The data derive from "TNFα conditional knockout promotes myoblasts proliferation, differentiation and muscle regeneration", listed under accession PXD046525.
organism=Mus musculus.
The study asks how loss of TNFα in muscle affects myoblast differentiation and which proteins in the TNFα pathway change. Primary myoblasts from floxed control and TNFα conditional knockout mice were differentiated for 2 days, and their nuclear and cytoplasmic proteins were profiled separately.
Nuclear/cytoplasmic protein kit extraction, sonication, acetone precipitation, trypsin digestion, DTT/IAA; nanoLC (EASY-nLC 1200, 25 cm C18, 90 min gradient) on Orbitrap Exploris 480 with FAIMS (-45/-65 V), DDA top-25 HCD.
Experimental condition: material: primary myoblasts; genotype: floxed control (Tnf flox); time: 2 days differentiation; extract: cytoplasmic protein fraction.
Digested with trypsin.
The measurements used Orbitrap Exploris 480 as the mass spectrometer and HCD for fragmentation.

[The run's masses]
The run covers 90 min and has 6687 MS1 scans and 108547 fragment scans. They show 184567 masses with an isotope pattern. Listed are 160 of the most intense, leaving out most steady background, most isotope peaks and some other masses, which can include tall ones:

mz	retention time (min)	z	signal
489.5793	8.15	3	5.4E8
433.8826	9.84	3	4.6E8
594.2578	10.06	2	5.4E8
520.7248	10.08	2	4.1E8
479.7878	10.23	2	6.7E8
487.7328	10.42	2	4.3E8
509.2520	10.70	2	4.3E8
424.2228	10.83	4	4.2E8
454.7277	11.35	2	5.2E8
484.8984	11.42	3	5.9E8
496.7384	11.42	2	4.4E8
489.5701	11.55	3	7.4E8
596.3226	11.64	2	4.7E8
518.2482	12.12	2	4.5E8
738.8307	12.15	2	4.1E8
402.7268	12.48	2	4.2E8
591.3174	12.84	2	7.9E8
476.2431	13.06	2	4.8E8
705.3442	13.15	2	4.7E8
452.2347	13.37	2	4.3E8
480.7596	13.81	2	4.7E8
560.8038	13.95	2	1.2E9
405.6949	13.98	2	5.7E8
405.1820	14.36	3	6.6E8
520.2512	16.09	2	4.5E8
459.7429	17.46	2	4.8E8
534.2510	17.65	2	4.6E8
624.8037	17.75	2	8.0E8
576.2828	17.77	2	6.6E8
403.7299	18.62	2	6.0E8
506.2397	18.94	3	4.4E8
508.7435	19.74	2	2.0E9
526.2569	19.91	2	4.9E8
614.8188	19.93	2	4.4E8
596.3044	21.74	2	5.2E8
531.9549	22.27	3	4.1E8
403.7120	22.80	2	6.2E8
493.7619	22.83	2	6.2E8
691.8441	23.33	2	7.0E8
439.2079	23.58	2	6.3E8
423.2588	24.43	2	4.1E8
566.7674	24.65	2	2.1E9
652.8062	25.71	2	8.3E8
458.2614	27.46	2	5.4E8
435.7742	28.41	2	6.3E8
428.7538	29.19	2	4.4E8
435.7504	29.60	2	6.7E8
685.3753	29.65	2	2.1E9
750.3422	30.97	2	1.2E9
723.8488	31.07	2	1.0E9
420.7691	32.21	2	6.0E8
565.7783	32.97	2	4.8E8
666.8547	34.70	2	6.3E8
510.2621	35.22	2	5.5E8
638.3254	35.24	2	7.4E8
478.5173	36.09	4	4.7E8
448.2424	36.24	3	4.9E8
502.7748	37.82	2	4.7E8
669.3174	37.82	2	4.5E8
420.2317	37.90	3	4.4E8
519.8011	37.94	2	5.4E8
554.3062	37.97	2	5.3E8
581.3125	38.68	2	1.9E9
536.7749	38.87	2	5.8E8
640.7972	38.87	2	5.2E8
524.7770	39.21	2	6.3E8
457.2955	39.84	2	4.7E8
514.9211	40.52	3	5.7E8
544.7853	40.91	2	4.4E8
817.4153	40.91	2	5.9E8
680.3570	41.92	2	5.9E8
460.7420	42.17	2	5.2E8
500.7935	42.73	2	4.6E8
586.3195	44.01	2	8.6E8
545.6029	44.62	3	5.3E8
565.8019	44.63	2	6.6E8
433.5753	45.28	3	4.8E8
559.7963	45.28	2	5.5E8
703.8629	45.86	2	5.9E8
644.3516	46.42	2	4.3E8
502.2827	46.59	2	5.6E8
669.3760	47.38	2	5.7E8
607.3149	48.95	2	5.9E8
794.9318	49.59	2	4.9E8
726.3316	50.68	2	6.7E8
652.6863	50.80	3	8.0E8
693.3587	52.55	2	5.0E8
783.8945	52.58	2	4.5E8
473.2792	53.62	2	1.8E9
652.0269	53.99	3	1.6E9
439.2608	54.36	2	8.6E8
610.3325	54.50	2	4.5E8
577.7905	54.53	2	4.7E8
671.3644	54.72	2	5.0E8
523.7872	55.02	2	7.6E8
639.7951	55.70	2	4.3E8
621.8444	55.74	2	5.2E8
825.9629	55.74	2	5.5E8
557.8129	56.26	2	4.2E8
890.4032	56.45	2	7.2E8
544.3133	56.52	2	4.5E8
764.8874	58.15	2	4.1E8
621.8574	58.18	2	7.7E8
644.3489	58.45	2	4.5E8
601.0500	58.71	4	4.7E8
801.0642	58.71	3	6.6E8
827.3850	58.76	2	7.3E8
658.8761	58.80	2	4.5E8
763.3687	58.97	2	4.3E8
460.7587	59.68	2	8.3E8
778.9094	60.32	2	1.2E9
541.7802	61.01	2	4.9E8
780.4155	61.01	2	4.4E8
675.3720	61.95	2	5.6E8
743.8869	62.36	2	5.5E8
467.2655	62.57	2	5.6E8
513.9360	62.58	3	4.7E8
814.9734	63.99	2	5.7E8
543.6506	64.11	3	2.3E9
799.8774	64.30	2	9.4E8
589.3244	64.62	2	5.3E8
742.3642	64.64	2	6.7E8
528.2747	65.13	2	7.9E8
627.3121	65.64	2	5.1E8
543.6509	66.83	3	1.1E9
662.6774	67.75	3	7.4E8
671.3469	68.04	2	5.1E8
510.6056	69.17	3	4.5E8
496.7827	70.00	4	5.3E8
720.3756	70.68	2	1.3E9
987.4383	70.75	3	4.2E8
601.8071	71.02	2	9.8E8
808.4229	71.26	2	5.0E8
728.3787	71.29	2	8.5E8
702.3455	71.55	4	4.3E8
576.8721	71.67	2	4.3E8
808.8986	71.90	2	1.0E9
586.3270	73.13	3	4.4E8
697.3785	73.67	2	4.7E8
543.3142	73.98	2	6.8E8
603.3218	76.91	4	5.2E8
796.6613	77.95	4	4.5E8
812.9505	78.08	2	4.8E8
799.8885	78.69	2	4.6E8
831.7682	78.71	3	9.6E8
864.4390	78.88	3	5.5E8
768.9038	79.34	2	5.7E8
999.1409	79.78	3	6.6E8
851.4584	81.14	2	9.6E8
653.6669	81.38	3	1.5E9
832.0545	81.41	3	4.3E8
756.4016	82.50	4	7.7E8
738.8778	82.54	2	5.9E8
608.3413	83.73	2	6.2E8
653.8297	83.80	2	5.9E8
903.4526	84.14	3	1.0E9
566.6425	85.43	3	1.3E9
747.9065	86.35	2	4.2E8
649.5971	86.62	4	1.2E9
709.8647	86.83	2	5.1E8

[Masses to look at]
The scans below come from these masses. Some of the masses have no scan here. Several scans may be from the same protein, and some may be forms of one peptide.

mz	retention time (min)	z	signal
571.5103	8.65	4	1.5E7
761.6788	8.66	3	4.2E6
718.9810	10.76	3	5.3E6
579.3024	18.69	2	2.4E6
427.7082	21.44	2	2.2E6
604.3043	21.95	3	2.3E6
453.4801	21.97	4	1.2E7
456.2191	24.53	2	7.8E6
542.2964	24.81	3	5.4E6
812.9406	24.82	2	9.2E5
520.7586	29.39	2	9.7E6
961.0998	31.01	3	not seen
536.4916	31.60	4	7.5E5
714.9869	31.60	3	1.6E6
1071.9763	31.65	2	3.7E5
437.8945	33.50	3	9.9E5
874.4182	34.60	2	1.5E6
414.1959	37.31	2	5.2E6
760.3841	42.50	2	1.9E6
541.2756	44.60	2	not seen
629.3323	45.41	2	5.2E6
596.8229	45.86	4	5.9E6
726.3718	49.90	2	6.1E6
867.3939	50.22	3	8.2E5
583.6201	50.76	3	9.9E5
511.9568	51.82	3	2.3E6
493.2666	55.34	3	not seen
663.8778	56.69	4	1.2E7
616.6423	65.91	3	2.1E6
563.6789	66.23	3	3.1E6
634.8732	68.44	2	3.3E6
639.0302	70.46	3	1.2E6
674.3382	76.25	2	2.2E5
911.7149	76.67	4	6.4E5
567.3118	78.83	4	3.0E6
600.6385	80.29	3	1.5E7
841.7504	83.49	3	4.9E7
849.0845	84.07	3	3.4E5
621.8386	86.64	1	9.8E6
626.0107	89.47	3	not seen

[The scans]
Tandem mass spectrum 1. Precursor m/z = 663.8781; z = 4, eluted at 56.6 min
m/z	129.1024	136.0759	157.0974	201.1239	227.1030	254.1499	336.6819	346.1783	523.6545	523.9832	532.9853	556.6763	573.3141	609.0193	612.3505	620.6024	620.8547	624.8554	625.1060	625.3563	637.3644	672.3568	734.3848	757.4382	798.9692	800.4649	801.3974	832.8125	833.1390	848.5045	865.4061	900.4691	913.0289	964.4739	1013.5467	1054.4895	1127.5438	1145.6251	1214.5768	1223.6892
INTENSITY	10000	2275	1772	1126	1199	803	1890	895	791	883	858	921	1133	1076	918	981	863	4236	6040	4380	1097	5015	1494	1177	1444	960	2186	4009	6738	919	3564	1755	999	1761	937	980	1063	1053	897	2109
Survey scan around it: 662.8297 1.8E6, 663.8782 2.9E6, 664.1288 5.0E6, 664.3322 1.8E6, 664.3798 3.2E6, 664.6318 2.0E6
First choice: not identified

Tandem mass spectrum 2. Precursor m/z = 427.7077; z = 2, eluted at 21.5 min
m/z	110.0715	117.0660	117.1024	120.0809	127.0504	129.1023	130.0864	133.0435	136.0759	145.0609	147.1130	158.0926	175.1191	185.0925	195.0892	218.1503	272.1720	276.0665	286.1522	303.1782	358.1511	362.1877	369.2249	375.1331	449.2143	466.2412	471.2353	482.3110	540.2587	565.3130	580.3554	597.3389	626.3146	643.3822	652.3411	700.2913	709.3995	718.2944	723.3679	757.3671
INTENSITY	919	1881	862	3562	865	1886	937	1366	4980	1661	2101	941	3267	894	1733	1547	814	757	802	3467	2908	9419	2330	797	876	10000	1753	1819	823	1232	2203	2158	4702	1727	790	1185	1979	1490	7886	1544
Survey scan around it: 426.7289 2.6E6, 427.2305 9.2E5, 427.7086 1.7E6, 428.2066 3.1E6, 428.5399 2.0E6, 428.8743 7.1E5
First choice: MPGFSTSK (more likely than not)
Peak assignments: 362.1877 -> y7++ | 723.3679 -> y7 | 626.3146 -> y6 | 120.0809 -> imm(F) | 147.1130 -> y1 | 129.1023 -> y1-H2O | 130.0864 -> y1-NH3

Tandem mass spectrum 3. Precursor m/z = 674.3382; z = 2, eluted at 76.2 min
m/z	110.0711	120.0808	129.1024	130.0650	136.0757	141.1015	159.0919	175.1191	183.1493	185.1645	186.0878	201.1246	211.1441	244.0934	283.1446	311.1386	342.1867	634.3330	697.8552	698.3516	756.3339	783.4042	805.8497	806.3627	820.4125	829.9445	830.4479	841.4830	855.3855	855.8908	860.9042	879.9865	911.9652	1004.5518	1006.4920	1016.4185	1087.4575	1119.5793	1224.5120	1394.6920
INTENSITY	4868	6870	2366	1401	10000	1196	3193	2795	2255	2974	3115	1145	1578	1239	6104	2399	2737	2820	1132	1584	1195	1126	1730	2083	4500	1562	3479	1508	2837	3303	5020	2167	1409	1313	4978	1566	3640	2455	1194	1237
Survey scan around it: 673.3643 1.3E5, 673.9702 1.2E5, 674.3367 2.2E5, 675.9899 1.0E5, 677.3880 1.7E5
First choice: MPIWWYQPAR (almost certain)
Peak assignments: 136.0757 -> imm(Y) | 1006.4920 -> y7 | 820.4125 -> y6 | 159.0919 -> imm(W) | 634.3330 -> y5 | 175.1191 -> y1 | 342.1867 -> b3 | 1119.5793 -> y8

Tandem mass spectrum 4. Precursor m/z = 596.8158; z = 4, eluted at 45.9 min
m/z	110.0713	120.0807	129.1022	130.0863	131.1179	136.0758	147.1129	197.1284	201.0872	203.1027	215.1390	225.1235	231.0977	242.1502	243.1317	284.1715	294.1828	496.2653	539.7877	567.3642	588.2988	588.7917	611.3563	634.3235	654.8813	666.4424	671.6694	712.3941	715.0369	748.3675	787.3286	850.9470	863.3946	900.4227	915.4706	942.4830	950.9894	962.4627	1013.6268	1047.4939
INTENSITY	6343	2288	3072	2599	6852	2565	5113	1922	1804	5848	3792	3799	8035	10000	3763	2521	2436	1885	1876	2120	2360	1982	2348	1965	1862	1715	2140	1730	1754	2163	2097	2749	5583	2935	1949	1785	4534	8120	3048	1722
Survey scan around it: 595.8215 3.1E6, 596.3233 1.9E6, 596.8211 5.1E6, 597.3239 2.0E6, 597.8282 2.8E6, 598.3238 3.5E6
First choice: LQLEAENYDGHTPLHVAVIHK (almost certain)
Peak assignments: 242.1502 -> b2 | 110.0713 -> imm(H) | 147.1129 -> y1 | 950.9894 -> y17++ | 225.1235 -> b2-NH3 | 129.1022 -> y1-H2O | 1013.6268 -> y9 | 850.9470 -> y15++ | 130.0863 -> y1-NH3 | 136.0758 -> imm(Y) | 284.1715 -> y2 | 567.3642 -> y5 | 634.3235 -> y17+++ | 915.4706 -> y16++ | 654.8813 -> y12++ | 201.0872 -> internal EA | 942.4830 -> y17-NH3++ | 715.0369 -> y19+++ | 712.3941 -> y13++

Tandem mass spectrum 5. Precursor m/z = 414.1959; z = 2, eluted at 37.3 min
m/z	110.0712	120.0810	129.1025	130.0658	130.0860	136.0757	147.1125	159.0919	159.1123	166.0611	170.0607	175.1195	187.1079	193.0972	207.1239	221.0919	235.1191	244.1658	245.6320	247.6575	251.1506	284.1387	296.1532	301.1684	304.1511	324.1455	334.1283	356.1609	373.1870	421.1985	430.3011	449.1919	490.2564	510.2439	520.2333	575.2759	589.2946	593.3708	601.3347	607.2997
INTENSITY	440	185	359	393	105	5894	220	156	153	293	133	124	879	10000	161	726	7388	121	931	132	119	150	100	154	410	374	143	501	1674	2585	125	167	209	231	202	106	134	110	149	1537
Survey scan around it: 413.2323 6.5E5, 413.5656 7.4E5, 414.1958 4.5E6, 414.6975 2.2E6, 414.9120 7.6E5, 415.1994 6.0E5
First choice: GYPHWPA (highly likely)
Peak assignments: 193.0972 -> a2 | 235.1191 -> internal PH | 136.0757 -> imm(Y) | 421.1985 -> internal PHW | 373.1870 -> y3 | 607.2997 -> y5 | 187.1079 -> y2 | 221.0919 -> b2 | 110.0712 -> imm(H) | 304.1511 -> y5++ | 324.1455 -> internal HW | 510.2439 -> y4 | 207.1239 -> internal PH-CO | 159.0919 -> imm(W) | 284.1387 -> internal WP | 296.1532 -> internal HW-CO

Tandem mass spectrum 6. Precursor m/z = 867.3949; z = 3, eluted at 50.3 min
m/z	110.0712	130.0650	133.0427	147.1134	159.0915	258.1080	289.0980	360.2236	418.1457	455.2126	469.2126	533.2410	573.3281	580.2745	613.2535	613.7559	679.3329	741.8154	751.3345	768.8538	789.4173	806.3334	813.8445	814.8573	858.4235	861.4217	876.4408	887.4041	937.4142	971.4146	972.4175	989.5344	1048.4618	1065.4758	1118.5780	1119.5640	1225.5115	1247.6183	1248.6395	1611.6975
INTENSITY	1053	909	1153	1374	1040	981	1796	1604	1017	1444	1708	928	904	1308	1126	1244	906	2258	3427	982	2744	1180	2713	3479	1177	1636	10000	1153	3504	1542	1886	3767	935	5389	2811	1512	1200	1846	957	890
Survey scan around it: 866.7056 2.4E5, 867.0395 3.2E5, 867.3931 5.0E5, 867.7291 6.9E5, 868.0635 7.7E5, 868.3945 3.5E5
First choice: DVDHLGNWQC[Carbamidomethyl]QEEISDTNVNVK (almost certain)
Peak assignments: 876.4408 -> y8 | 1065.4758 -> b9 | 989.5344 -> y9 | 937.4142 -> b8 | 751.3345 -> b7 | 1118.5780 -> y10 | 789.4173 -> y7 | 741.8154 -> b12++ | 1247.6183 -> y11 | 289.0980 -> internal QC[Carbamidomethyl] | 469.2126 -> b8++ | 360.2236 -> y3 | 147.1134 -> y1 | 580.2745 -> b5 | 613.7559 -> b10++ M+1 | 1225.5115 -> b10 | 806.3334 -> b13++ | 858.4235 -> y8-H2O | 133.0427 -> imm(C(cam)) | 613.2535 -> b10++ | 110.0712 -> imm(H) | 159.0915 -> imm(W) | 258.1080 -> internal QE | 1048.4618 -> b9-NH3 | 533.2410 -> b9++ | 679.3329 -> y12-H2O++ | 573.3281 -> y5

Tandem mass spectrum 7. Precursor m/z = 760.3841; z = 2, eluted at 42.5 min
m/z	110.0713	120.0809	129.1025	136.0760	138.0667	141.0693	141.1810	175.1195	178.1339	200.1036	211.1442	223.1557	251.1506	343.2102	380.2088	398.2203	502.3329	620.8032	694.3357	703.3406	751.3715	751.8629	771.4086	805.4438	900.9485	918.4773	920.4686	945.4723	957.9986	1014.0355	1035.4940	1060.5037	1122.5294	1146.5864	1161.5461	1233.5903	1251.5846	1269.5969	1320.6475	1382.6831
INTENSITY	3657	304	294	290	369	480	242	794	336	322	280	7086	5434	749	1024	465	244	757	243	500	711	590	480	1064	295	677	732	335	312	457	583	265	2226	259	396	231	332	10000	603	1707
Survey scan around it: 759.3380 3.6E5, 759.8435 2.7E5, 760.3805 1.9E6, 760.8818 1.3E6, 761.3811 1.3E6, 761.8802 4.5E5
First choice: AQSSDLFSNAGVPAR (highly likely)
Peak assignments: 175.1195 -> y1 | 343.2102 -> y3 | 751.3715 -> precursor-H2O++ | 918.4773 -> y9 | 1320.6475 -> y13 | 751.8629 -> precursor-NH3++ | 771.4086 -> y8 | 200.1036 -> b2 | 120.0809 -> imm(F) | 1146.5864 -> y11
Probably co-isolated: HIFSDDSSELTIR, charge 2, m/z 760.38; its peaks: 251.1506 -> b2 | 398.2203 -> b3 | 502.3329 -> y4 | 805.4438 -> y7 | 920.4686 -> y8 | 1035.4940 -> y9 | 1122.5294 -> y10 | 1269.5969 -> y11 | 1382.6831 -> y12

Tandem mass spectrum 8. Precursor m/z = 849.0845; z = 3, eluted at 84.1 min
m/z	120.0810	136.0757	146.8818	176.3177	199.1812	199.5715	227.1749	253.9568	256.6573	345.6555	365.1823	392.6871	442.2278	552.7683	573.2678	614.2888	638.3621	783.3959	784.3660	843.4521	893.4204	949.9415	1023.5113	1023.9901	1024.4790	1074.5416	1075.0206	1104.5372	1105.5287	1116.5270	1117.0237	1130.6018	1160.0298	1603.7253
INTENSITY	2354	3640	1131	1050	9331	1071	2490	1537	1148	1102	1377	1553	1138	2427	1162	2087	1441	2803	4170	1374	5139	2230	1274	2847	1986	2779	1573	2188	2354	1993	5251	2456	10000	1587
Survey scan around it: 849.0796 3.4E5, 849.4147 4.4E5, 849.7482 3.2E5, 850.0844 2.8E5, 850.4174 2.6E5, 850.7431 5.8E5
First choice: LISGEFIGALAMSEPNAGSDVVSMK with a sodium ion in place of a proton (+21.982 Da); the site is not settled (about even)
Peak assignments: 1160.0298 -> y23++ | 199.1812 -> a2 | 893.4204 -> y18++ | 227.1749 -> b2 | 552.7683 -> y11++ | 120.0810 -> imm(F) | 949.9415 -> y19++ | 1104.5372 -> y11 | 1116.5270 -> y22++ | 365.1823 -> y3

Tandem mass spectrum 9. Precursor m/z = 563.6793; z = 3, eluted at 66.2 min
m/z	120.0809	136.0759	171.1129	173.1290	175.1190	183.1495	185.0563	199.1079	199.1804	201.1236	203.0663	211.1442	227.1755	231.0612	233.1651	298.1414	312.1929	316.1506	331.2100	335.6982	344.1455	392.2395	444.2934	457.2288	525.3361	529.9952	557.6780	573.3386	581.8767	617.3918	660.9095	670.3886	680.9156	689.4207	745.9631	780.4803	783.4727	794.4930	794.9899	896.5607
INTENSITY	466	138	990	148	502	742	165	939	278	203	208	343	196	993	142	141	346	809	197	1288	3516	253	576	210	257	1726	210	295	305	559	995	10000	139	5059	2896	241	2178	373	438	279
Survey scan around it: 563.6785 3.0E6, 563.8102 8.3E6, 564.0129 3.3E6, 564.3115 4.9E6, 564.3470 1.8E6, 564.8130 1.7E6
First choice: TPLGSALLRPNPILAR (almost certain)
Peak assignments: 689.4207 -> y13++ | 745.9631 -> y14++ | 529.9952 -> y15+++ | 660.9095 -> y12++ | 171.1129 -> a2 | 199.1079 -> b2 | 617.3918 -> y11++ | 175.1190 -> y1 | 794.9899 -> y15++ M+1 | 794.4930 -> y15++ | 312.1929 -> b3 | 581.8767 -> y10++ | 525.3361 -> y9++ | 780.4803 -> y7 | 557.6780 -> precursor-H2O+++ | 680.9156 -> y13-NH3++
Probably co-isolated: DDILPELGVR, charge 2, m/z 563.81; its peaks: 231.0612 -> b2 | 331.2100 -> y3 | 344.1455 -> b3 | 444.2934 -> y4 | 457.2288 -> b4 | 573.3386 -> y5 | 670.3886 -> y6 | 783.4727 -> y7 | 896.5607 -> y8

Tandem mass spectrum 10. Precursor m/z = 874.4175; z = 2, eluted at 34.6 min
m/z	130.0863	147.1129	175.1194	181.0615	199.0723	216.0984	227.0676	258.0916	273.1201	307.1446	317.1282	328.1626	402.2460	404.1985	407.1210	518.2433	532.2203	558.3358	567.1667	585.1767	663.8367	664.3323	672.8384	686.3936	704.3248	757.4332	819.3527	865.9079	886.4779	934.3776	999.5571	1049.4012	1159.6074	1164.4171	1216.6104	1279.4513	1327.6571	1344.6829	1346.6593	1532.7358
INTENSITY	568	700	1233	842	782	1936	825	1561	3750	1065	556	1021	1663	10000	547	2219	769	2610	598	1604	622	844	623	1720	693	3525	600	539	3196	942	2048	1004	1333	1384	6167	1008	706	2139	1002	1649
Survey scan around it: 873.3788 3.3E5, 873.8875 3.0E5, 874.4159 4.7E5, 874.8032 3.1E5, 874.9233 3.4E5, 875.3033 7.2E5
First choice: no confident match

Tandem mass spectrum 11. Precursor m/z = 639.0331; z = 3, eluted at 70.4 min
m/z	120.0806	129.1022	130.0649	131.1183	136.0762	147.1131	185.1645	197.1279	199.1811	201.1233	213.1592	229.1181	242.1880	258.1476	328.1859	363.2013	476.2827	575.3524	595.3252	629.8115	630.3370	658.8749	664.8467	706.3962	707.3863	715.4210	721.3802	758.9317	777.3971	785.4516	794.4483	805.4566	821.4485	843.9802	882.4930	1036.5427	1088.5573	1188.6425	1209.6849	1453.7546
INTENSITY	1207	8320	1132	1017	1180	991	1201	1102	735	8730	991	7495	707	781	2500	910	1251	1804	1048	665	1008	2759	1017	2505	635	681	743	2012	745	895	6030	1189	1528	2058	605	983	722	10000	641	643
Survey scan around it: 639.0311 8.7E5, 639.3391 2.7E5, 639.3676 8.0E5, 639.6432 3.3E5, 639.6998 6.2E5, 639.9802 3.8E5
First choice: DLVASLKPGTQVMVLSTR (highly likely)
Peak assignments: 1188.6425 -> y11 | 201.1233 -> a2 | 229.1181 -> b2 | 794.4483 -> y15++ | 658.8749 -> y12++ | 706.3962 -> y6 | 328.1859 -> b3 | 843.9802 -> y16++ | 758.9317 -> y14++ | 575.3524 -> y5 | 476.2827 -> y4 | 185.1645 -> internal LV-CO | 805.4566 -> y7 | 213.1592 -> internal LV | 363.2013 -> y3 | 785.4516 -> y15-H2O++ | 258.1476 -> internal VAS | 242.1880 -> internal LK | 715.4210 -> y13++ | 1209.6849 -> b12

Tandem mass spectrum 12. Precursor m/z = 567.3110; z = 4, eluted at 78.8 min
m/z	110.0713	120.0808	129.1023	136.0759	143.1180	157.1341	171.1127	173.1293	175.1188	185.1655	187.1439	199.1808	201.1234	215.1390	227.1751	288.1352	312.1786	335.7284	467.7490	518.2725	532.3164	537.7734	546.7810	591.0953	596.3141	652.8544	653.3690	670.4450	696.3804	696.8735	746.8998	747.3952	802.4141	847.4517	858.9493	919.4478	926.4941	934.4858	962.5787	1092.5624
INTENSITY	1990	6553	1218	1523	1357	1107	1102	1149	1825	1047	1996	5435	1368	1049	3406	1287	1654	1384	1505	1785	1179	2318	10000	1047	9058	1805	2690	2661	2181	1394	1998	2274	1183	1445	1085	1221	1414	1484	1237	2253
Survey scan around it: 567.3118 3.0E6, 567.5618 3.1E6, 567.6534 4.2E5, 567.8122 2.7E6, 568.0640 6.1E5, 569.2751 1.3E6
First choice: ILFSALETSLVGTSGHDLIHR (almost certain)
Peak assignments: 546.7810 -> y10++ | 596.3141 -> y11++ | 120.0808 -> imm(F) | 199.1808 -> a2 | 227.1751 -> b2 | 653.3690 -> y5 | 537.7734 -> y10-H2O++ | 747.3952 -> y14++ M+1 | 1092.5624 -> y10 | 696.3804 -> y13++ | 746.8998 -> y14++ | 110.0713 -> imm(H) | 175.1188 -> y1 | 652.8544 -> y12++ | 518.2725 -> y9++ | 312.1786 -> y2 | 467.7490 -> y8++ | 934.4858 -> y8 | 847.4517 -> y7 | 201.1234 -> internal SL | 802.4141 -> y15-H2O++ | 532.3164 -> b5 | 173.1293 -> internal SL-CO | 858.9493 -> y16-H2O++

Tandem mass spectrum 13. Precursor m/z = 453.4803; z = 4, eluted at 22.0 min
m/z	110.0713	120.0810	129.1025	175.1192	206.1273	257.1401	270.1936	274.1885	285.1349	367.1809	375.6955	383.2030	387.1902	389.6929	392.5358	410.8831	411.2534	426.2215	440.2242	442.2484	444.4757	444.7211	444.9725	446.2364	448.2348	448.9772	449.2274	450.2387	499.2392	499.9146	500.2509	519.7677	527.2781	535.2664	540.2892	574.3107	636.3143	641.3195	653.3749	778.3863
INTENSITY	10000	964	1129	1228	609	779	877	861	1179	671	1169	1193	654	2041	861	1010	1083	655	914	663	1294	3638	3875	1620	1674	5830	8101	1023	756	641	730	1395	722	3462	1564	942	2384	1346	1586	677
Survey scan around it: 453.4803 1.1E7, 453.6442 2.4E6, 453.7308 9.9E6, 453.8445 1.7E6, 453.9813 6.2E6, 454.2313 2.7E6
First choice: RLPC[Carbamidomethyl]NHIFHTSC[Carbamidomethyl]LR (almost certain)
Peak assignments: 110.0713 -> imm(H) | 449.2274 -> precursor-NH3++++ | 448.9772 -> precursor-H2O++++ | 535.2664 -> y4 | 636.3143 -> y5 | 389.6929 -> b6++ | 448.2348 -> y3 | 446.2364 -> b7++ | 519.7677 -> b8++ | 641.3195 -> b5 | 175.1192 -> y1 | 285.1349 -> internal FH | 120.0810 -> imm(F) | 270.1936 -> b2 | 392.5358 -> b9+++ | 257.1401 -> internal FH-CO | 527.2781 -> b4 | 778.3863 -> b6 | 426.2215 -> b10+++ | 387.1902 -> y6++

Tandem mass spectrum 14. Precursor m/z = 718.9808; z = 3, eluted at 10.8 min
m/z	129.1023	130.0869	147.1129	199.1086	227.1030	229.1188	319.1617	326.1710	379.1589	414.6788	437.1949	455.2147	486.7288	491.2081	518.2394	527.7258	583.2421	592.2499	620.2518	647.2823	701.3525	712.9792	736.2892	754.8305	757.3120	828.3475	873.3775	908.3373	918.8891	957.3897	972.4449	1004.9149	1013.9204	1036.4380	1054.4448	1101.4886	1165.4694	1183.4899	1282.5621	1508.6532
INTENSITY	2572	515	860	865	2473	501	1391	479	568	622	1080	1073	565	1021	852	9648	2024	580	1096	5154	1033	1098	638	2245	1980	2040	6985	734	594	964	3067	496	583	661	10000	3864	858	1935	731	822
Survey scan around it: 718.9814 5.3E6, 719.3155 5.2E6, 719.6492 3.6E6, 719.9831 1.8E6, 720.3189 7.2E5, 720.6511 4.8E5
First choice: KSC[Carbamidomethyl]AAEPEVEPEAHEGDGDK (almost certain)
Peak assignments: 1054.4448 -> y10 | 527.7258 -> y10++ | 873.3775 -> b8 | 647.2823 -> b6 | 1101.4886 -> b10 | 972.4449 -> b9 | 129.1023 -> y1-H2O | 227.1030 -> internal EP | 754.8305 -> y14++ | 828.3475 -> y8 | 583.2421 -> y11-H2O++ | 757.3120 -> y7 | 1183.4899 -> y11 | 319.1617 -> y3 | 712.9792 -> precursor-H2O+++ | 620.2518 -> y6 | 437.1949 -> b8++ | 455.2147 -> internal EPEV | 491.2081 -> y5 | 957.3897 -> y9 | 199.1086 -> b2-NH3 | 147.1129 -> y1 | 1165.4694 -> y11-H2O | 518.2394 -> b5 | 1508.6532 -> y14 | 1282.5621 -> y12 | 1036.4380 -> y10-H2O | 414.6788 -> y8++ | 918.8891 -> b17++ | 1013.9204 -> y19++ | 592.2499 -> y11++ | 379.1589 -> y7++ | 486.7288 -> b9++ | 130.0869 -> y1-NH3 | 229.1188 -> internal EV | 1004.9149 -> b19++ | 326.1710 -> internal PEV

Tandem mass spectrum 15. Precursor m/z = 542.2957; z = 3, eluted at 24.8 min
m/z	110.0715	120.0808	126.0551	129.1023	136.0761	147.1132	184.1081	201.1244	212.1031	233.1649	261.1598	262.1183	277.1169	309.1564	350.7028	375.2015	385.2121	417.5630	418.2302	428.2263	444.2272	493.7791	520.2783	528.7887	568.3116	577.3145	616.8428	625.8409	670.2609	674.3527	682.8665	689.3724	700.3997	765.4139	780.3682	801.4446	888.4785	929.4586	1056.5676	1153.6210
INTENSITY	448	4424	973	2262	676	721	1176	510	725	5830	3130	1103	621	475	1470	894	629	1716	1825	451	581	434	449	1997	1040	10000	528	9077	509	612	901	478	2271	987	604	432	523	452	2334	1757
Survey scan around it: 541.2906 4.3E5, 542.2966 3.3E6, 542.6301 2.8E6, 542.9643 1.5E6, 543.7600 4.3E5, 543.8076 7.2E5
First choice: LFNPPPASTPGKPSSK (almost certain)
Peak assignments: 577.3145 -> y12++ | 625.8409 -> y13++ | 233.1649 -> a2 | 120.0808 -> imm(F) | 261.1598 -> b2 | 1056.5676 -> y11 | 700.3997 -> y7 | 129.1023 -> y1-H2O | 528.7887 -> y11++ | 418.2302 -> y4 | 1153.6210 -> y12 | 417.5630 -> y13+++ | 350.7028 -> y7++ | 184.1081 -> internal NP-CO | 262.1183 -> internal FN | 568.3116 -> y12-H2O++ | 682.8665 -> y14++ | 375.2015 -> b3 | 212.1031 -> internal NP | 147.1132 -> y1 | 674.3527 -> y14-NH3++ | 888.4785 -> y9 | 309.1564 -> internal NPP | 520.2783 -> y11-NH3++ | 801.4446 -> y8

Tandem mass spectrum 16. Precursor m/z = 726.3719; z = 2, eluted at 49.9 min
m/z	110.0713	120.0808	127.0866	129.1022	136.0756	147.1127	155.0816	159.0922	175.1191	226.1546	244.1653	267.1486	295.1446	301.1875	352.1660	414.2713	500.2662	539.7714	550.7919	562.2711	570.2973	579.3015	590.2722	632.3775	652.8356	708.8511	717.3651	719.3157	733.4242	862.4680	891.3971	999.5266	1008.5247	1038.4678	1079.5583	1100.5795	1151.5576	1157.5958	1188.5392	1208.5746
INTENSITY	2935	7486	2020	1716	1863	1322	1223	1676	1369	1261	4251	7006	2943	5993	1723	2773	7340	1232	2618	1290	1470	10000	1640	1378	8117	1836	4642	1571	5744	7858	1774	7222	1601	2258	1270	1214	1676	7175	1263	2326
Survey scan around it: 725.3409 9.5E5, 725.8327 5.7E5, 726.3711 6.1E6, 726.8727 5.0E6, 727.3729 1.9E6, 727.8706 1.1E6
First choice: FFGTHETAFLGPK (almost certain)
Peak assignments: 579.3015 -> y11++ | 652.8356 -> y12++ | 862.4680 -> y8 | 120.0808 -> imm(F) | 500.2662 -> y9++ | 999.5266 -> y9 | 1157.5958 -> y11 | 267.1486 -> a2 | 301.1875 -> y3 | 733.4242 -> y7 | 717.3651 -> precursor-H2O++ | 244.1653 -> y2 | 295.1446 -> b2 | 110.0713 -> imm(H) | 414.2713 -> y4 | 550.7919 -> y10++ | 1208.5746 -> b11 | 1038.4678 -> b9 | 127.0866 -> internal GP-CO | 891.3971 -> b8 | 352.1660 -> b3 | 129.1022 -> y1-H2O | 1151.5576 -> b10 | 590.2722 -> b5 | 719.3157 -> b6 | 570.2973 -> y11-H2O++ | 632.3775 -> y6 | 147.1127 -> y1 | 226.1546 -> y2-H2O | 155.0816 -> internal GP | 1100.5795 -> y10

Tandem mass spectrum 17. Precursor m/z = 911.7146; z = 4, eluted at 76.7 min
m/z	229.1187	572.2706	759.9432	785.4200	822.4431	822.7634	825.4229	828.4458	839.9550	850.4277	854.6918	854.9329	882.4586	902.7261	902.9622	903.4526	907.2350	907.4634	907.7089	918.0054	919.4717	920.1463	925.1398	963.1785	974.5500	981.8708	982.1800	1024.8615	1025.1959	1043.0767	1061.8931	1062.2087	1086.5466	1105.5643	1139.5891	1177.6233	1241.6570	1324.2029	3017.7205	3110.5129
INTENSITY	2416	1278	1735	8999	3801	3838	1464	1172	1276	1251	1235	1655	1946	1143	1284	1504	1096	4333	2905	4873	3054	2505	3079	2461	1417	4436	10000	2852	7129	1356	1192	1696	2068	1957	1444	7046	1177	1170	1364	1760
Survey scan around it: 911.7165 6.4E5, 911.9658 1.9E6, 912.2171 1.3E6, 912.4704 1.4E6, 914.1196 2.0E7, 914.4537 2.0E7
First choice: LDTGGQEGLQYQPGDHIGVC[Carbamidomethyl]PPNRPGLVEALLSR (highly likely)
Peak assignments: 785.4200 -> y22+++ | 1025.1959 -> y28+++ M+1 | 1177.6233 -> y22++ | 918.0054 -> y17++ | 907.4634 -> precursor-NH3++++ | 925.1398 -> y25+++ | 907.7089 -> precursor-NH3++++ M+1 | 1024.8615 -> y28+++ | 229.1187 -> b2 | 1086.5466 -> y30+++ | 1105.5643 -> y31+++ | 882.4586 -> y24+++ | 759.9432 -> y14++ | 974.5500 -> y18++ | 1043.0767 -> y19++ | 572.2706 -> b6 | 839.9550 -> y15++ | 854.6918 -> y32++++ | 1241.6570 -> y23++

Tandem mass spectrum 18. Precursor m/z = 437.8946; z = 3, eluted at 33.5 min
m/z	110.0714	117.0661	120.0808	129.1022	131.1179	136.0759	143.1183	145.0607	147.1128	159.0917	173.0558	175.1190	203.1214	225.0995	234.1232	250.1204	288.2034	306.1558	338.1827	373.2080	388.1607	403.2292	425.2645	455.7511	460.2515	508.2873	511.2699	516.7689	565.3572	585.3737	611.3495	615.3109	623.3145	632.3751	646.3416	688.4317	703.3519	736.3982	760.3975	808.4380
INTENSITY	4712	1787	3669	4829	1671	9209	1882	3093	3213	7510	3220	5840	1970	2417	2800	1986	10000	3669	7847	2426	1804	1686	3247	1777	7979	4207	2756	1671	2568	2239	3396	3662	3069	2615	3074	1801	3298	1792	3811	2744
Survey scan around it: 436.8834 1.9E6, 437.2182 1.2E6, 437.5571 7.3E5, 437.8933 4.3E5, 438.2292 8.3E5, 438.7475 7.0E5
First choice: SGQQGEIWHLR picked at isotope +1 (almost certain)
Peak assignments: 288.2034 -> y2 | 159.0917 -> imm(W) | 175.1190 -> y1 | 110.0714 -> imm(H) | 611.3495 -> y4 | 425.2645 -> y3 | 145.0607 -> b2 | 511.2699 -> y8-NH3++ | 117.0661 -> a2 | 455.7511 -> y7++

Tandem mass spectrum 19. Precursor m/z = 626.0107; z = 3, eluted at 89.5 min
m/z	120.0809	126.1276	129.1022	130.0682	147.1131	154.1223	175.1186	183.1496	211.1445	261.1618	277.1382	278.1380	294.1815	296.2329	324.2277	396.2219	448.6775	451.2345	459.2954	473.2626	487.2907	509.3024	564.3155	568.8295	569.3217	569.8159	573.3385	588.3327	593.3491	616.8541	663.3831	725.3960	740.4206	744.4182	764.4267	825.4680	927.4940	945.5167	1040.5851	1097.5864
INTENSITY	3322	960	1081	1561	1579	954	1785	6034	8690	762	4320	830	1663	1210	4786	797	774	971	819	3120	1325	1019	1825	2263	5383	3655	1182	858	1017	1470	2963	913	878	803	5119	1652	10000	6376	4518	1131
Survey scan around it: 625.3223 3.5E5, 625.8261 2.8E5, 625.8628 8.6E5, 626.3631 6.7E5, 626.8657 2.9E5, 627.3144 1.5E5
First choice: unidentified

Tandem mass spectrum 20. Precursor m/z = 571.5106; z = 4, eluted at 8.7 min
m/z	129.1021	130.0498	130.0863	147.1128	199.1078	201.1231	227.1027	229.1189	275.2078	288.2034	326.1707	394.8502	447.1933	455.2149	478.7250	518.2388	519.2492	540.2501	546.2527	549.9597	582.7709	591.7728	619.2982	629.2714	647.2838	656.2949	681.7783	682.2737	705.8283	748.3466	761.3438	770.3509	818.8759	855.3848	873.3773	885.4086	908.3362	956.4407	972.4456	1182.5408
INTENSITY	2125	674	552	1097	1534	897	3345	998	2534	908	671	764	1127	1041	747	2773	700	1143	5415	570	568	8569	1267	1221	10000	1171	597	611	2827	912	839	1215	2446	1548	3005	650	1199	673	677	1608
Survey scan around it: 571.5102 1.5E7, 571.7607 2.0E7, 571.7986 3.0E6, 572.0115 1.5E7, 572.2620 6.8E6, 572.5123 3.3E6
Against scan 14, the neutral mass is about 128.09 Da heavier. The peaks in common include that scan's b5, b6, b8, b9 and y1. Shifted by that mass, divided by the ion's charge: scan 14's y5 to 619.2982 (y6 here), y6 to 748.3466 (y7 here), y7 to 885.4086 (y8 here), y8 to 956.4407 (y9 here), y8++ to 478.7250 (y9++ here).
First choice: KSC[Carbamidomethyl]AAEPEVEPEAHEGDGDKK (almost certain)
Peak assignments: 647.2838 -> b6 | 591.7728 -> y11++ | 546.2527 -> y15+++ | 227.1027 -> internal EP | 873.3773 -> b8 | 705.8283 -> y13++ | 518.2388 -> b5 | 275.2078 -> y2 | 818.8759 -> y15++ | 129.1021 -> y1-H2O | 1182.5408 -> y11 | 199.1078 -> b2-NH3 | 619.2982 -> y6 | 629.2714 -> b6-H2O | 770.3509 -> y14++ | 656.2949 -> y12++ | 147.1128 -> y1 | 455.2149 -> internal EPEV | 229.1189 -> internal EV | 748.3466 -> y7 | 201.1231 -> internal EV-CO | 761.3438 -> y14-H2O++ | 394.8502 -> y11+++ | 478.7250 -> y9++ | 972.4456 -> b9 | 956.4407 -> y9 | 326.1707 -> internal PEV | 885.4086 -> y8 | 582.7709 -> y11-H2O++ | 130.0863 -> y1-NH3

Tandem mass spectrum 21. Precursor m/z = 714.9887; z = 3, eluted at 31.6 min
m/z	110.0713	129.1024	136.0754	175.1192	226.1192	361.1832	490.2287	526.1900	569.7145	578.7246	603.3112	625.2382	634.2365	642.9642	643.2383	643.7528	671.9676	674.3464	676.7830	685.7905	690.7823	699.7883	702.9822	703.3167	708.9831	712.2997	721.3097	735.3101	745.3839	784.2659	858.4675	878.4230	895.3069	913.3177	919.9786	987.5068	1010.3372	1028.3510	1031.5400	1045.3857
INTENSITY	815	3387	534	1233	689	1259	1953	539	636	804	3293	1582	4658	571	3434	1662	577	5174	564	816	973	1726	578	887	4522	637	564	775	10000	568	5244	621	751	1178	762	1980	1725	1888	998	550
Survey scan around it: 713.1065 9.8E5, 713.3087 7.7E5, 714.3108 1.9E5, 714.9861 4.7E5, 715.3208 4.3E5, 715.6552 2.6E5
First choice: ESGDHEEEDKEIAALEGER (almost certain)
Peak assignments: 745.3839 -> y7 | 858.4675 -> y8 | 674.3464 -> y6 | 634.2365 -> b11-H2O++ | 708.9831 -> precursor-H2O+++ | 643.2383 -> b11++ | 603.3112 -> y5 | 987.5068 -> y9 | 490.2287 -> y4 | 1028.3510 -> b9 | 699.7883 -> b12++ | 1010.3372 -> b9-H2O | 361.1832 -> y3 | 175.1192 -> y1 | 913.3177 -> b8 | 690.7823 -> b12-H2O++ | 110.0713 -> imm(H) | 578.7246 -> b10++ | 735.3101 -> b13++ | 895.3069 -> b8-H2O | 569.7145 -> b10-H2O++ | 671.9676 -> y18+++ | 642.9642 -> y17+++ | 526.1900 -> b5

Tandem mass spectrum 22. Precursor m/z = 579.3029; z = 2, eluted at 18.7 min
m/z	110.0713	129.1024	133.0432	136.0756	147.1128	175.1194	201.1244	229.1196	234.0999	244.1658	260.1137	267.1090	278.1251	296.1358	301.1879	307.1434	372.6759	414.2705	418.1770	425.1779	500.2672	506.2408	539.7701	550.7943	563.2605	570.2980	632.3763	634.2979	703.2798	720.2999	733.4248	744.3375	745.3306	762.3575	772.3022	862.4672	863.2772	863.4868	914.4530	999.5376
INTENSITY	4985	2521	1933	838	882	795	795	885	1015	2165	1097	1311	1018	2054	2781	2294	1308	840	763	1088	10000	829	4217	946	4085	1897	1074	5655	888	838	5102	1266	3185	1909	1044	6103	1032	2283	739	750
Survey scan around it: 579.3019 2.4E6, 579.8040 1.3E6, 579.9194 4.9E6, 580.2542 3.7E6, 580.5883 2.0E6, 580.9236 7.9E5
Relative to scan 16, the neutral mass is about 294.14 Da lighter. The peaks in common include scan 16's y3, y4, y6, y7, y8, y9, y9++ and y10++. Shifted by that mass: that scan's b5 to 296.1358 (b3 here), b6 to 425.1779 (b4 here), b9 to 744.3375 (b7 here).
First choice: GTHETAFLGPK (almost certain)
Peak assignments: 500.2672 -> y9++ | 862.4672 -> y8 | 733.4248 -> y7 | 110.0713 -> imm(H) | 301.1879 -> y3 | 129.1024 -> y1-H2O | 244.1658 -> y2 | 296.1358 -> b3 | 570.2980 -> precursor-H2O++ | 267.1090 -> internal HE | 744.3375 -> b7 | 425.1779 -> b4 | 632.3763 -> y6 | 278.1251 -> b3-H2O | 550.7943 -> y10++ | 147.1128 -> y1 | 414.2705 -> y4 | 999.5376 -> y9

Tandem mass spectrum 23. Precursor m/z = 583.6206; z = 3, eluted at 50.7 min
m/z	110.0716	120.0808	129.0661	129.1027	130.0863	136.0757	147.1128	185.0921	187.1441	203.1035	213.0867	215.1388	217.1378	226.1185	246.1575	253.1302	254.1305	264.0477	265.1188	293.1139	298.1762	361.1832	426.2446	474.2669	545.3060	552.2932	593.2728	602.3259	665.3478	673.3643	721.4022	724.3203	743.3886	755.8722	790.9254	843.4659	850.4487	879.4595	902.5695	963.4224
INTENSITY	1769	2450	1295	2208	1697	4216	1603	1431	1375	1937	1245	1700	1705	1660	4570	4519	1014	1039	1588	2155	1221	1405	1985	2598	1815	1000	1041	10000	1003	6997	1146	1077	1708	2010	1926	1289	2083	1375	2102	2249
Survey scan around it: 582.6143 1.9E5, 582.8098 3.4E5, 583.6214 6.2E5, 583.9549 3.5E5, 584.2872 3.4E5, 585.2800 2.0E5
First choice: YEAPQTTDGLAGALDAR (almost certain)
Peak assignments: 602.3259 -> y6 | 673.3643 -> y7 | 246.1575 -> y2 | 136.0757 -> imm(Y) | 474.2669 -> y4 | 293.1139 -> b2 | 203.1035 -> internal TT | 545.3060 -> y5 | 226.1185 -> internal PQ | 265.1188 -> a2 | 185.0921 -> internal TT-H2O | 361.1832 -> y3 | 129.0661 -> internal AG | 843.4659 -> y9

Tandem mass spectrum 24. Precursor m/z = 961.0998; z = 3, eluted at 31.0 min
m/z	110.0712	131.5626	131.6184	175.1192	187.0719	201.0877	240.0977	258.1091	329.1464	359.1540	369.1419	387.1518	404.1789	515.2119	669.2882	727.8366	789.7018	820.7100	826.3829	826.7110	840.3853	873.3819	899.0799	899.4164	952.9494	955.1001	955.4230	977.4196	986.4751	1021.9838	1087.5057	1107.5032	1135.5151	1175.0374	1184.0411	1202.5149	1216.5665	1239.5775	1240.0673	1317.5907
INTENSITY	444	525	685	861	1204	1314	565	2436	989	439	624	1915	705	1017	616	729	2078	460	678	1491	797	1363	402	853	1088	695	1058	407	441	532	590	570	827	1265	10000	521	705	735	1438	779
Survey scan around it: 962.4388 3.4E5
First choice: GEAEQPGGGGHGPAPQHTETLGFYESDR (almost certain)
Peak assignments: 1184.0411 -> y23++ | 258.1091 -> b3 | 387.1518 -> b4 | 873.3819 -> y7 | 201.0877 -> internal EA | 1175.0374 -> y23-H2O++ | 187.0719 -> b2 | 952.9494 -> y17++ | 955.4230 -> precursor-NH3+++ | 515.2119 -> b5 | 329.1464 -> internal AEQ | 175.1192 -> y1 | 899.4164 -> y26+++ M+1 | 1135.5151 -> y22++ | 840.3853 -> y14++ | 1317.5907 -> y11 | 1239.5775 -> y24-NH3++ | 727.8366 -> y12++ | 1216.5665 -> y10 | 955.1001 -> precursor-H2O+++ | 369.1419 -> b4-H2O | 669.2882 -> b7 | 1087.5057 -> y9 | 240.0977 -> b3-H2O | 1202.5149 -> b14 | 110.0712 -> imm(H) | 986.4751 -> y8 | 977.4196 -> b11 | 899.0799 -> y26+++

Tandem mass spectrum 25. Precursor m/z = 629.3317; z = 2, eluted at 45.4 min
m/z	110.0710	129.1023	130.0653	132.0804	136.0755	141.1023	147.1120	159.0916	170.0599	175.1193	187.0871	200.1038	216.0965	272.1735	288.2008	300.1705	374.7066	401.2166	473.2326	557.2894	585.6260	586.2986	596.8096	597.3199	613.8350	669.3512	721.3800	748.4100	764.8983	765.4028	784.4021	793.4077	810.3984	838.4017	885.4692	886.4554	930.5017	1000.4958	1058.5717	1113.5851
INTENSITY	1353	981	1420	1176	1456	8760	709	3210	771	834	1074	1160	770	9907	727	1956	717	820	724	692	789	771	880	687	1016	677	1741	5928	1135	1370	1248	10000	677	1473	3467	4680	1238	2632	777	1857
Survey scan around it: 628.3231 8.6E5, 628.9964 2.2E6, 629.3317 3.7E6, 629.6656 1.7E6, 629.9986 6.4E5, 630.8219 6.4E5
First choice: AQQGWEQVLAK (less likely)
Peak assignments: 159.0916 -> imm(W) | 300.1705 -> a3 | 930.5017 -> y8 | 200.1038 -> b2 | 129.1023 -> y1-H2O | 1058.5717 -> y9 | 147.1120 -> y1

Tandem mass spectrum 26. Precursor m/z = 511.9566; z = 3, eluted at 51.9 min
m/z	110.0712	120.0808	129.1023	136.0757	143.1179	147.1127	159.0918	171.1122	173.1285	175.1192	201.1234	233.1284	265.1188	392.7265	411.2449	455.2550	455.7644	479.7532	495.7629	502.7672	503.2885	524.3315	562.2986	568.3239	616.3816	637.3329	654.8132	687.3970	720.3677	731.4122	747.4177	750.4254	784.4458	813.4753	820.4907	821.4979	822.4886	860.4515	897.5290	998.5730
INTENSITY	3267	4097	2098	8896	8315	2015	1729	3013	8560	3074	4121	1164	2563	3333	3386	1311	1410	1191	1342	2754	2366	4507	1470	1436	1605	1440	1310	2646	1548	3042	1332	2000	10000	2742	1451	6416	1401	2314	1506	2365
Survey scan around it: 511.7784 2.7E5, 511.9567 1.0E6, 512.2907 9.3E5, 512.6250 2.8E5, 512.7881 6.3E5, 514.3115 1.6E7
First choice: AVLDHTIPYLHVR (almost certain)
Peak assignments: 784.4458 -> y6 | 136.0757 -> imm(Y) | 143.1179 -> a2 | 524.3315 -> y4 | 411.2449 -> y3 | 392.7265 -> y6++ | 110.0712 -> imm(H) | 175.1192 -> y1 | 171.1122 -> b2 | 687.3970 -> y5 | 998.5730 -> y8 | 750.4254 -> b7 | 897.5290 -> y7 | 637.3329 -> b6 | 568.3239 -> y9++ | 455.2550 -> y11+++

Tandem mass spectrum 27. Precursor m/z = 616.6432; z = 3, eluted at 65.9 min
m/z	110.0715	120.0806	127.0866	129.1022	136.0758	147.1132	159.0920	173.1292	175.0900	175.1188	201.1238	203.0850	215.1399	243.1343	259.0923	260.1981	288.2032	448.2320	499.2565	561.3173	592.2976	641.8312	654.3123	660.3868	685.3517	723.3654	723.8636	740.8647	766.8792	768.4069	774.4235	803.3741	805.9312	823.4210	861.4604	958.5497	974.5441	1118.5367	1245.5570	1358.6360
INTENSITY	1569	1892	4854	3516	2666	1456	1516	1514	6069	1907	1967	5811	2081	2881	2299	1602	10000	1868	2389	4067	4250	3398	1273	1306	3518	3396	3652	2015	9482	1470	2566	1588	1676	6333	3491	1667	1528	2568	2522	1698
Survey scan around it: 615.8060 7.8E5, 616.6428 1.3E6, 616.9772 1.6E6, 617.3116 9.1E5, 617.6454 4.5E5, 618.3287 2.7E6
First choice: AMLSYVWPEDRPDLR (almost certain)
Peak assignments: 288.2032 -> y2 | 766.8792 -> y12++ | 823.4210 -> y13++ | 175.0900 -> a2 | 203.0850 -> b2 | 592.2976 -> y9++ | 723.8636 -> y11++ M+1 | 641.8312 -> y10++ | 723.3654 -> y11++ | 136.0758 -> imm(Y) | 499.2565 -> y8++ | 201.1238 -> internal LS | 175.1188 -> y1 | 159.0920 -> imm(W) | 173.1292 -> internal LS-CO
Probably co-isolated: EELSNVLAAMR, charge 2, m/z 616.82; its peaks: 259.0923 -> b2 | 448.2320 -> y4 | 561.3173 -> y5 | 660.3868 -> y6 | 861.4604 -> y8 | 974.5441 -> y9

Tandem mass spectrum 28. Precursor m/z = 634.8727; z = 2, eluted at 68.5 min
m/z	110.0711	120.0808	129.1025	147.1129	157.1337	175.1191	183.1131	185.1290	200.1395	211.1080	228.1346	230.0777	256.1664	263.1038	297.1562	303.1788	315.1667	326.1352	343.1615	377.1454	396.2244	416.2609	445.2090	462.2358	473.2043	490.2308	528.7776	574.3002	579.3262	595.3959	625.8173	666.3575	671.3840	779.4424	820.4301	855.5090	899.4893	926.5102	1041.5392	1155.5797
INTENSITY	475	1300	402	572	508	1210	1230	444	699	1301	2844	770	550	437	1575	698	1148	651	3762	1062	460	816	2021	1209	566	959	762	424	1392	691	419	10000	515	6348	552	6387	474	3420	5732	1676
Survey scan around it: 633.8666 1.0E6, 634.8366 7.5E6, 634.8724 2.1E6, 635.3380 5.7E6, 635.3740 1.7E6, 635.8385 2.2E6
First choice: LNSVPYPPLLR (almost certain)
Peak assignments: 855.5090 -> y7 | 228.1346 -> b2 | 297.1562 -> b3-H2O | 211.1080 -> b2-NH3 | 175.1191 -> y1 | 315.1667 -> b3 | 200.1395 -> a2 | 595.3959 -> y5 | 396.2244 -> b4-H2O

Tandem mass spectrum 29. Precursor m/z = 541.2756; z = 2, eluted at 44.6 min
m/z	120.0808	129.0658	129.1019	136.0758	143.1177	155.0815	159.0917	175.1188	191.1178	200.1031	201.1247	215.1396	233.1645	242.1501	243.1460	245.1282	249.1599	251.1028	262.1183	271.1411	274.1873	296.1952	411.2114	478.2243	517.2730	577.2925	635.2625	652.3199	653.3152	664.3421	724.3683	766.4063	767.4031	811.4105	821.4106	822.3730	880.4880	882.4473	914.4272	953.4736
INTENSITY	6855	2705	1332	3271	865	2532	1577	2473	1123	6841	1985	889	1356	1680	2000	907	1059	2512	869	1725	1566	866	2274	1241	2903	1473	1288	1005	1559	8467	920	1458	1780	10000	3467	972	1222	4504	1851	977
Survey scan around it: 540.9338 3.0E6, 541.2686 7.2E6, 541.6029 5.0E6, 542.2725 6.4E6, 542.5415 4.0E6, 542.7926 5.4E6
First choice: AGAAFFNEVR (almost certain)
Peak assignments: 811.4105 -> y6 | 664.3421 -> y5 | 120.0808 -> imm(F) | 200.1031 -> b3 | 882.4473 -> y7 | 517.2730 -> y4 | 129.0658 -> b2 | 175.1188 -> y1 | 243.1460 -> a4 | 271.1411 -> b4 | 274.1873 -> y2 | 262.1183 -> internal FN

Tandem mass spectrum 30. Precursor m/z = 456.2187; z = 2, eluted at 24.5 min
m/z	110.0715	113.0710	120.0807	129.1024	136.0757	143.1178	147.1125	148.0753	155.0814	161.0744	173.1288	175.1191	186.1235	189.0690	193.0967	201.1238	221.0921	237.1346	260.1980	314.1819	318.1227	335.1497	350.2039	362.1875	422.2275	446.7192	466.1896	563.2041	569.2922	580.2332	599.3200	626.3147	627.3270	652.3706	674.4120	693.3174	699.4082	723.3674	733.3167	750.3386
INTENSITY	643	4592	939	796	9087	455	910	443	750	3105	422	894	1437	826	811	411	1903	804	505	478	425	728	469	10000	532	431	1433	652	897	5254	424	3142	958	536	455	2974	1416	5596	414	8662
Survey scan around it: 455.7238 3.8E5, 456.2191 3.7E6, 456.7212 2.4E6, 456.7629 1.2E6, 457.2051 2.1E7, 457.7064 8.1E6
First choice: GMPGFSTSK (almost certain)
Peak assignments: 362.1875 -> y7++ | 723.3674 -> y7 | 626.3147 -> y6 | 161.0744 -> a2 | 120.0807 -> imm(F) | 147.1125 -> y1 | 569.2922 -> y5 | 189.0690 -> b2 | 129.1024 -> y1-H2O | 422.2275 -> y4
Probably co-isolated: YGLNMC[Carbamidomethyl]R, charge 2, m/z 457.21; its peaks: 175.1191 -> y1 | 221.0921 -> b2 | 335.1497 -> y2 | 466.1896 -> y3 | 580.2332 -> y4 | 693.3174 -> y5 | 750.3386 -> y6

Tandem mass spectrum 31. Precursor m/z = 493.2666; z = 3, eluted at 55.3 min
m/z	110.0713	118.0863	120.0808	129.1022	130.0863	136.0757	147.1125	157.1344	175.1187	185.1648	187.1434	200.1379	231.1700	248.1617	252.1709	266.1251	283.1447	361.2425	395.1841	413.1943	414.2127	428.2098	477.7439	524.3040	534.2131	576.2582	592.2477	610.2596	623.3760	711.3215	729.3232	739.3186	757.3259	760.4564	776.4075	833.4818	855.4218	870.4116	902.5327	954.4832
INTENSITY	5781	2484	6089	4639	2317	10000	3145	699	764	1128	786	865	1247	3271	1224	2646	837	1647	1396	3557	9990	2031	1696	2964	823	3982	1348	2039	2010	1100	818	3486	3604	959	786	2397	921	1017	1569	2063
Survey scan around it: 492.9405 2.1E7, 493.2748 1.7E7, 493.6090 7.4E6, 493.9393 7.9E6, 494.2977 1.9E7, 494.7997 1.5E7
First choice: HQFYPT[Dehydrated]VVYLTK (highly likely)
Peak assignments: 136.0757 -> imm(Y) | 120.0808 -> imm(F) | 110.0713 -> imm(H) | 129.1022 -> y1-H2O | 576.2582 -> b4 | 413.1943 -> b3 | 739.3186 -> b6-NH3 | 248.1617 -> y2 | 147.1125 -> y1 | 524.3040 -> y4 | 266.1251 -> b2 | 130.0863 -> y1-NH3 | 954.4832 -> b8 | 428.2098 -> b7++ | 623.3760 -> y5 | 477.7439 -> b8++ | 361.2425 -> y3 | 902.5327 -> y8 | 395.1841 -> b3-H2O | 855.4218 -> b7

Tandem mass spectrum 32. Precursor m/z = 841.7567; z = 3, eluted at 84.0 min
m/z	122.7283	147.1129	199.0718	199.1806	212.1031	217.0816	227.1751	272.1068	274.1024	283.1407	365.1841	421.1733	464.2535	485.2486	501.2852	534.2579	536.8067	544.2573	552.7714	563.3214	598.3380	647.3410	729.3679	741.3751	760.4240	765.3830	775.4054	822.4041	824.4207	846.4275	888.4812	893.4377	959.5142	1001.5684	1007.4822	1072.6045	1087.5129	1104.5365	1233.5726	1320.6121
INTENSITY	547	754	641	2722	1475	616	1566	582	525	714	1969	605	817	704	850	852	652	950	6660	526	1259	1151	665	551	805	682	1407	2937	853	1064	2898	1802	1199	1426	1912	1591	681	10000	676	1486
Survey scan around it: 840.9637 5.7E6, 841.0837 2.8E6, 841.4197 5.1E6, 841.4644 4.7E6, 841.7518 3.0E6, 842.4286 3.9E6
First choice: LISGEFIGALAMSEPNAGSDVVSMK (almost certain)
Peak assignments: 1104.5365 -> y11 | 552.7714 -> y11++ | 822.4041 -> y8 | 888.4812 -> b9 | 199.1806 -> a2 | 365.1841 -> y3 | 1007.4822 -> y10 | 893.4377 -> y9 | 1072.6045 -> b11 | 227.1751 -> b2 | 1320.6121 -> y13 | 212.1031 -> internal PN | 1001.5684 -> b10 | 647.3410 -> b6 | 544.2573 -> y11-NH3++ | 464.2535 -> y4 | 760.4240 -> b7 | 147.1129 -> y1 | 283.1407 -> internal PNA | 765.3830 -> y7 | 1087.5129 -> y11-NH3 | 1233.5726 -> y12 | 199.0718 -> internal SE-H2O | 217.0816 -> internal SE | 421.1733 -> internal SGEF | 563.3214 -> y5 | 274.1024 -> internal SGE

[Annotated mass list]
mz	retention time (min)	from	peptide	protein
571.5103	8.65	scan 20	KSC[Carbamidomethyl]AAEPEVEPEAHEGDGDKK	Hdgf
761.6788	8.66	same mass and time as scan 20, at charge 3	KSC[Carbamidomethyl]AAEPEVEPEAHEGDGDKK	Hdgf
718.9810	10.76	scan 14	KSC[Carbamidomethyl]AAEPEVEPEAHEGDGDK	Hdgf
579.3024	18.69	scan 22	GTHETAFLGPK	Hdgf (or a close relative)
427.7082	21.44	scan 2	MPGFSTSK (uncertain)	Ivd, if the peptide is right
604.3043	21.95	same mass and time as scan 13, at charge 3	RLPC[Carbamidomethyl]NHIFHTSC[Carbamidomethyl]LR	Syvn1
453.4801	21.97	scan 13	RLPC[Carbamidomethyl]NHIFHTSC[Carbamidomethyl]LR	Syvn1
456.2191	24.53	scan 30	GMPGFSTSK	Ivd
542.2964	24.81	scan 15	LFNPPPASTPGKPSSK	Tapt1
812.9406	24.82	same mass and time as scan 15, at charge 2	LFNPPPASTPGKPSSK	Tapt1
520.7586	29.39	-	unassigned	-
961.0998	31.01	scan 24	GEAEQPGGGGHGPAPQHTETLGFYESDR	Tapt1
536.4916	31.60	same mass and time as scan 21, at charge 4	ESGDHEEEDKEIAALEGER	Hdgf
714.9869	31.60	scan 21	ESGDHEEEDKEIAALEGER	Hdgf
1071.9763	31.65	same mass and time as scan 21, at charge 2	ESGDHEEEDKEIAALEGER	Hdgf
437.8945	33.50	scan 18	SGQQGEIWHLR picked at isotope +1	Usp40
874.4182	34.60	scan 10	unassigned	-
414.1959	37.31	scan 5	GYPHWPA	Hdgf (or a close relative)
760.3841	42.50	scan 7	AQSSDLFSNAGVPAR	Usp40
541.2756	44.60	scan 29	AGAAFFNEVR	Abcb7
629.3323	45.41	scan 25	AQQGWEQVLAK (only a guess)	Scfd2, if the peptide is right
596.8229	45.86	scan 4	LQLEAENYDGHTPLHVAVIHK	Nfkbib
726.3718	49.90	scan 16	FFGTHETAFLGPK	Hdgf (or a close relative)
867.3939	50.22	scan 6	DVDHLGNWQC[Carbamidomethyl]QEEISDTNVNVK	Usp40
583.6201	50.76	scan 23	YEAPQTTDGLAGALDAR	Tom1
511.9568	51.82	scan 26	AVLDHTIPYLHVR	Ivd
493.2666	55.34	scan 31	HQFYPT[Dehydrated]VVYLTK	Syvn1
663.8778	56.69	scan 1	unassigned	-
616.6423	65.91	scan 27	AMLSYVWPEDRPDLR	Abcb7
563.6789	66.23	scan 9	TPLGSALLRPNPILAR	Nfkbib
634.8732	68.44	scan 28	LNSVPYPPLLR	Mrps34
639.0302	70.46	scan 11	DLVASLKPGTQVMVLSTR	Scfd2
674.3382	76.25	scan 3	MPIWWYQPAR	Usp40
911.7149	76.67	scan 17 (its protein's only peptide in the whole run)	LDTGGQEGLQYQPGDHIGVC[Carbamidomethyl]PPNRPGLVEALLSR	Nos3 (rests on one peptide)
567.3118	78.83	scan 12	ILFSALETSLVGTSGHDLIHR	Usp40
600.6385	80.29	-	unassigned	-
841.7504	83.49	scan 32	LISGEFIGALAMSEPNAGSDVVSMK	Ivd
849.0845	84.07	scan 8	LISGEFIGALAMSEPNAGSDVVSMK + a sodium ion in place of a proton (+21.982 Da) (site open) (only a guess)	Ivd, if the peptide is right
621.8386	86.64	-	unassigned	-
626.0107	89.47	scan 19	unassigned	-

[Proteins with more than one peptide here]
- Scans 3, 6, 7, 12 and 18: 5 peptides of Ubiquitin carboxyl-terminal hydrolase 40 (Usp40, Q8BWR4). These scans cover residues 140-160, 312-333, 880-890, 935-944 and 1205-1219 of its 1235 residues.
- Scans 4 and 9: 2 peptides of NF-kappa-B inhibitor beta (Nfkbib, Q60778). These scans cover residues 198-218 and 276-291 of its 359 residues.
- Scans 5, 14, 16, 20, 21 and 22: 6 peptides of Hepatoma-derived growth factor (Hdgf, P51859). These scans cover residues 22-28, 49-61, 106-126 and 171-189 of its 237 residues. 3 of the peptides could also come from a close relative.
- Scans 13 and 31: 2 peptides of E3 ubiquitin-protein ligase synoviolin (Syvn1, Q9DBY1). These scans cover residues 27-38 and 304-317 of its 612 residues.
- Scans 15 and 24: 2 peptides of Transmembrane anterior posterior transformation protein 1 (Tapt1, Q4VBD2). These scans cover residues 27-54 and 464-479 of its 564 residues.
- Scans 26, 30 and 32: 3 peptides of Isovaleryl-CoA dehydrogenase, mitochondrial (Ivd, Q9JHI5). These scans cover residues 154-178, 231-239 and 298-310 of its 424 residues. Scans 2 and 8 may belong here too.
- Scans 27 and 29: 2 peptides of Iron-sulfur clusters transporter ABCB7, mitochondrial (Abcb7, Q61102). These scans cover residues 123-137 and 201-210 of its 752 residues.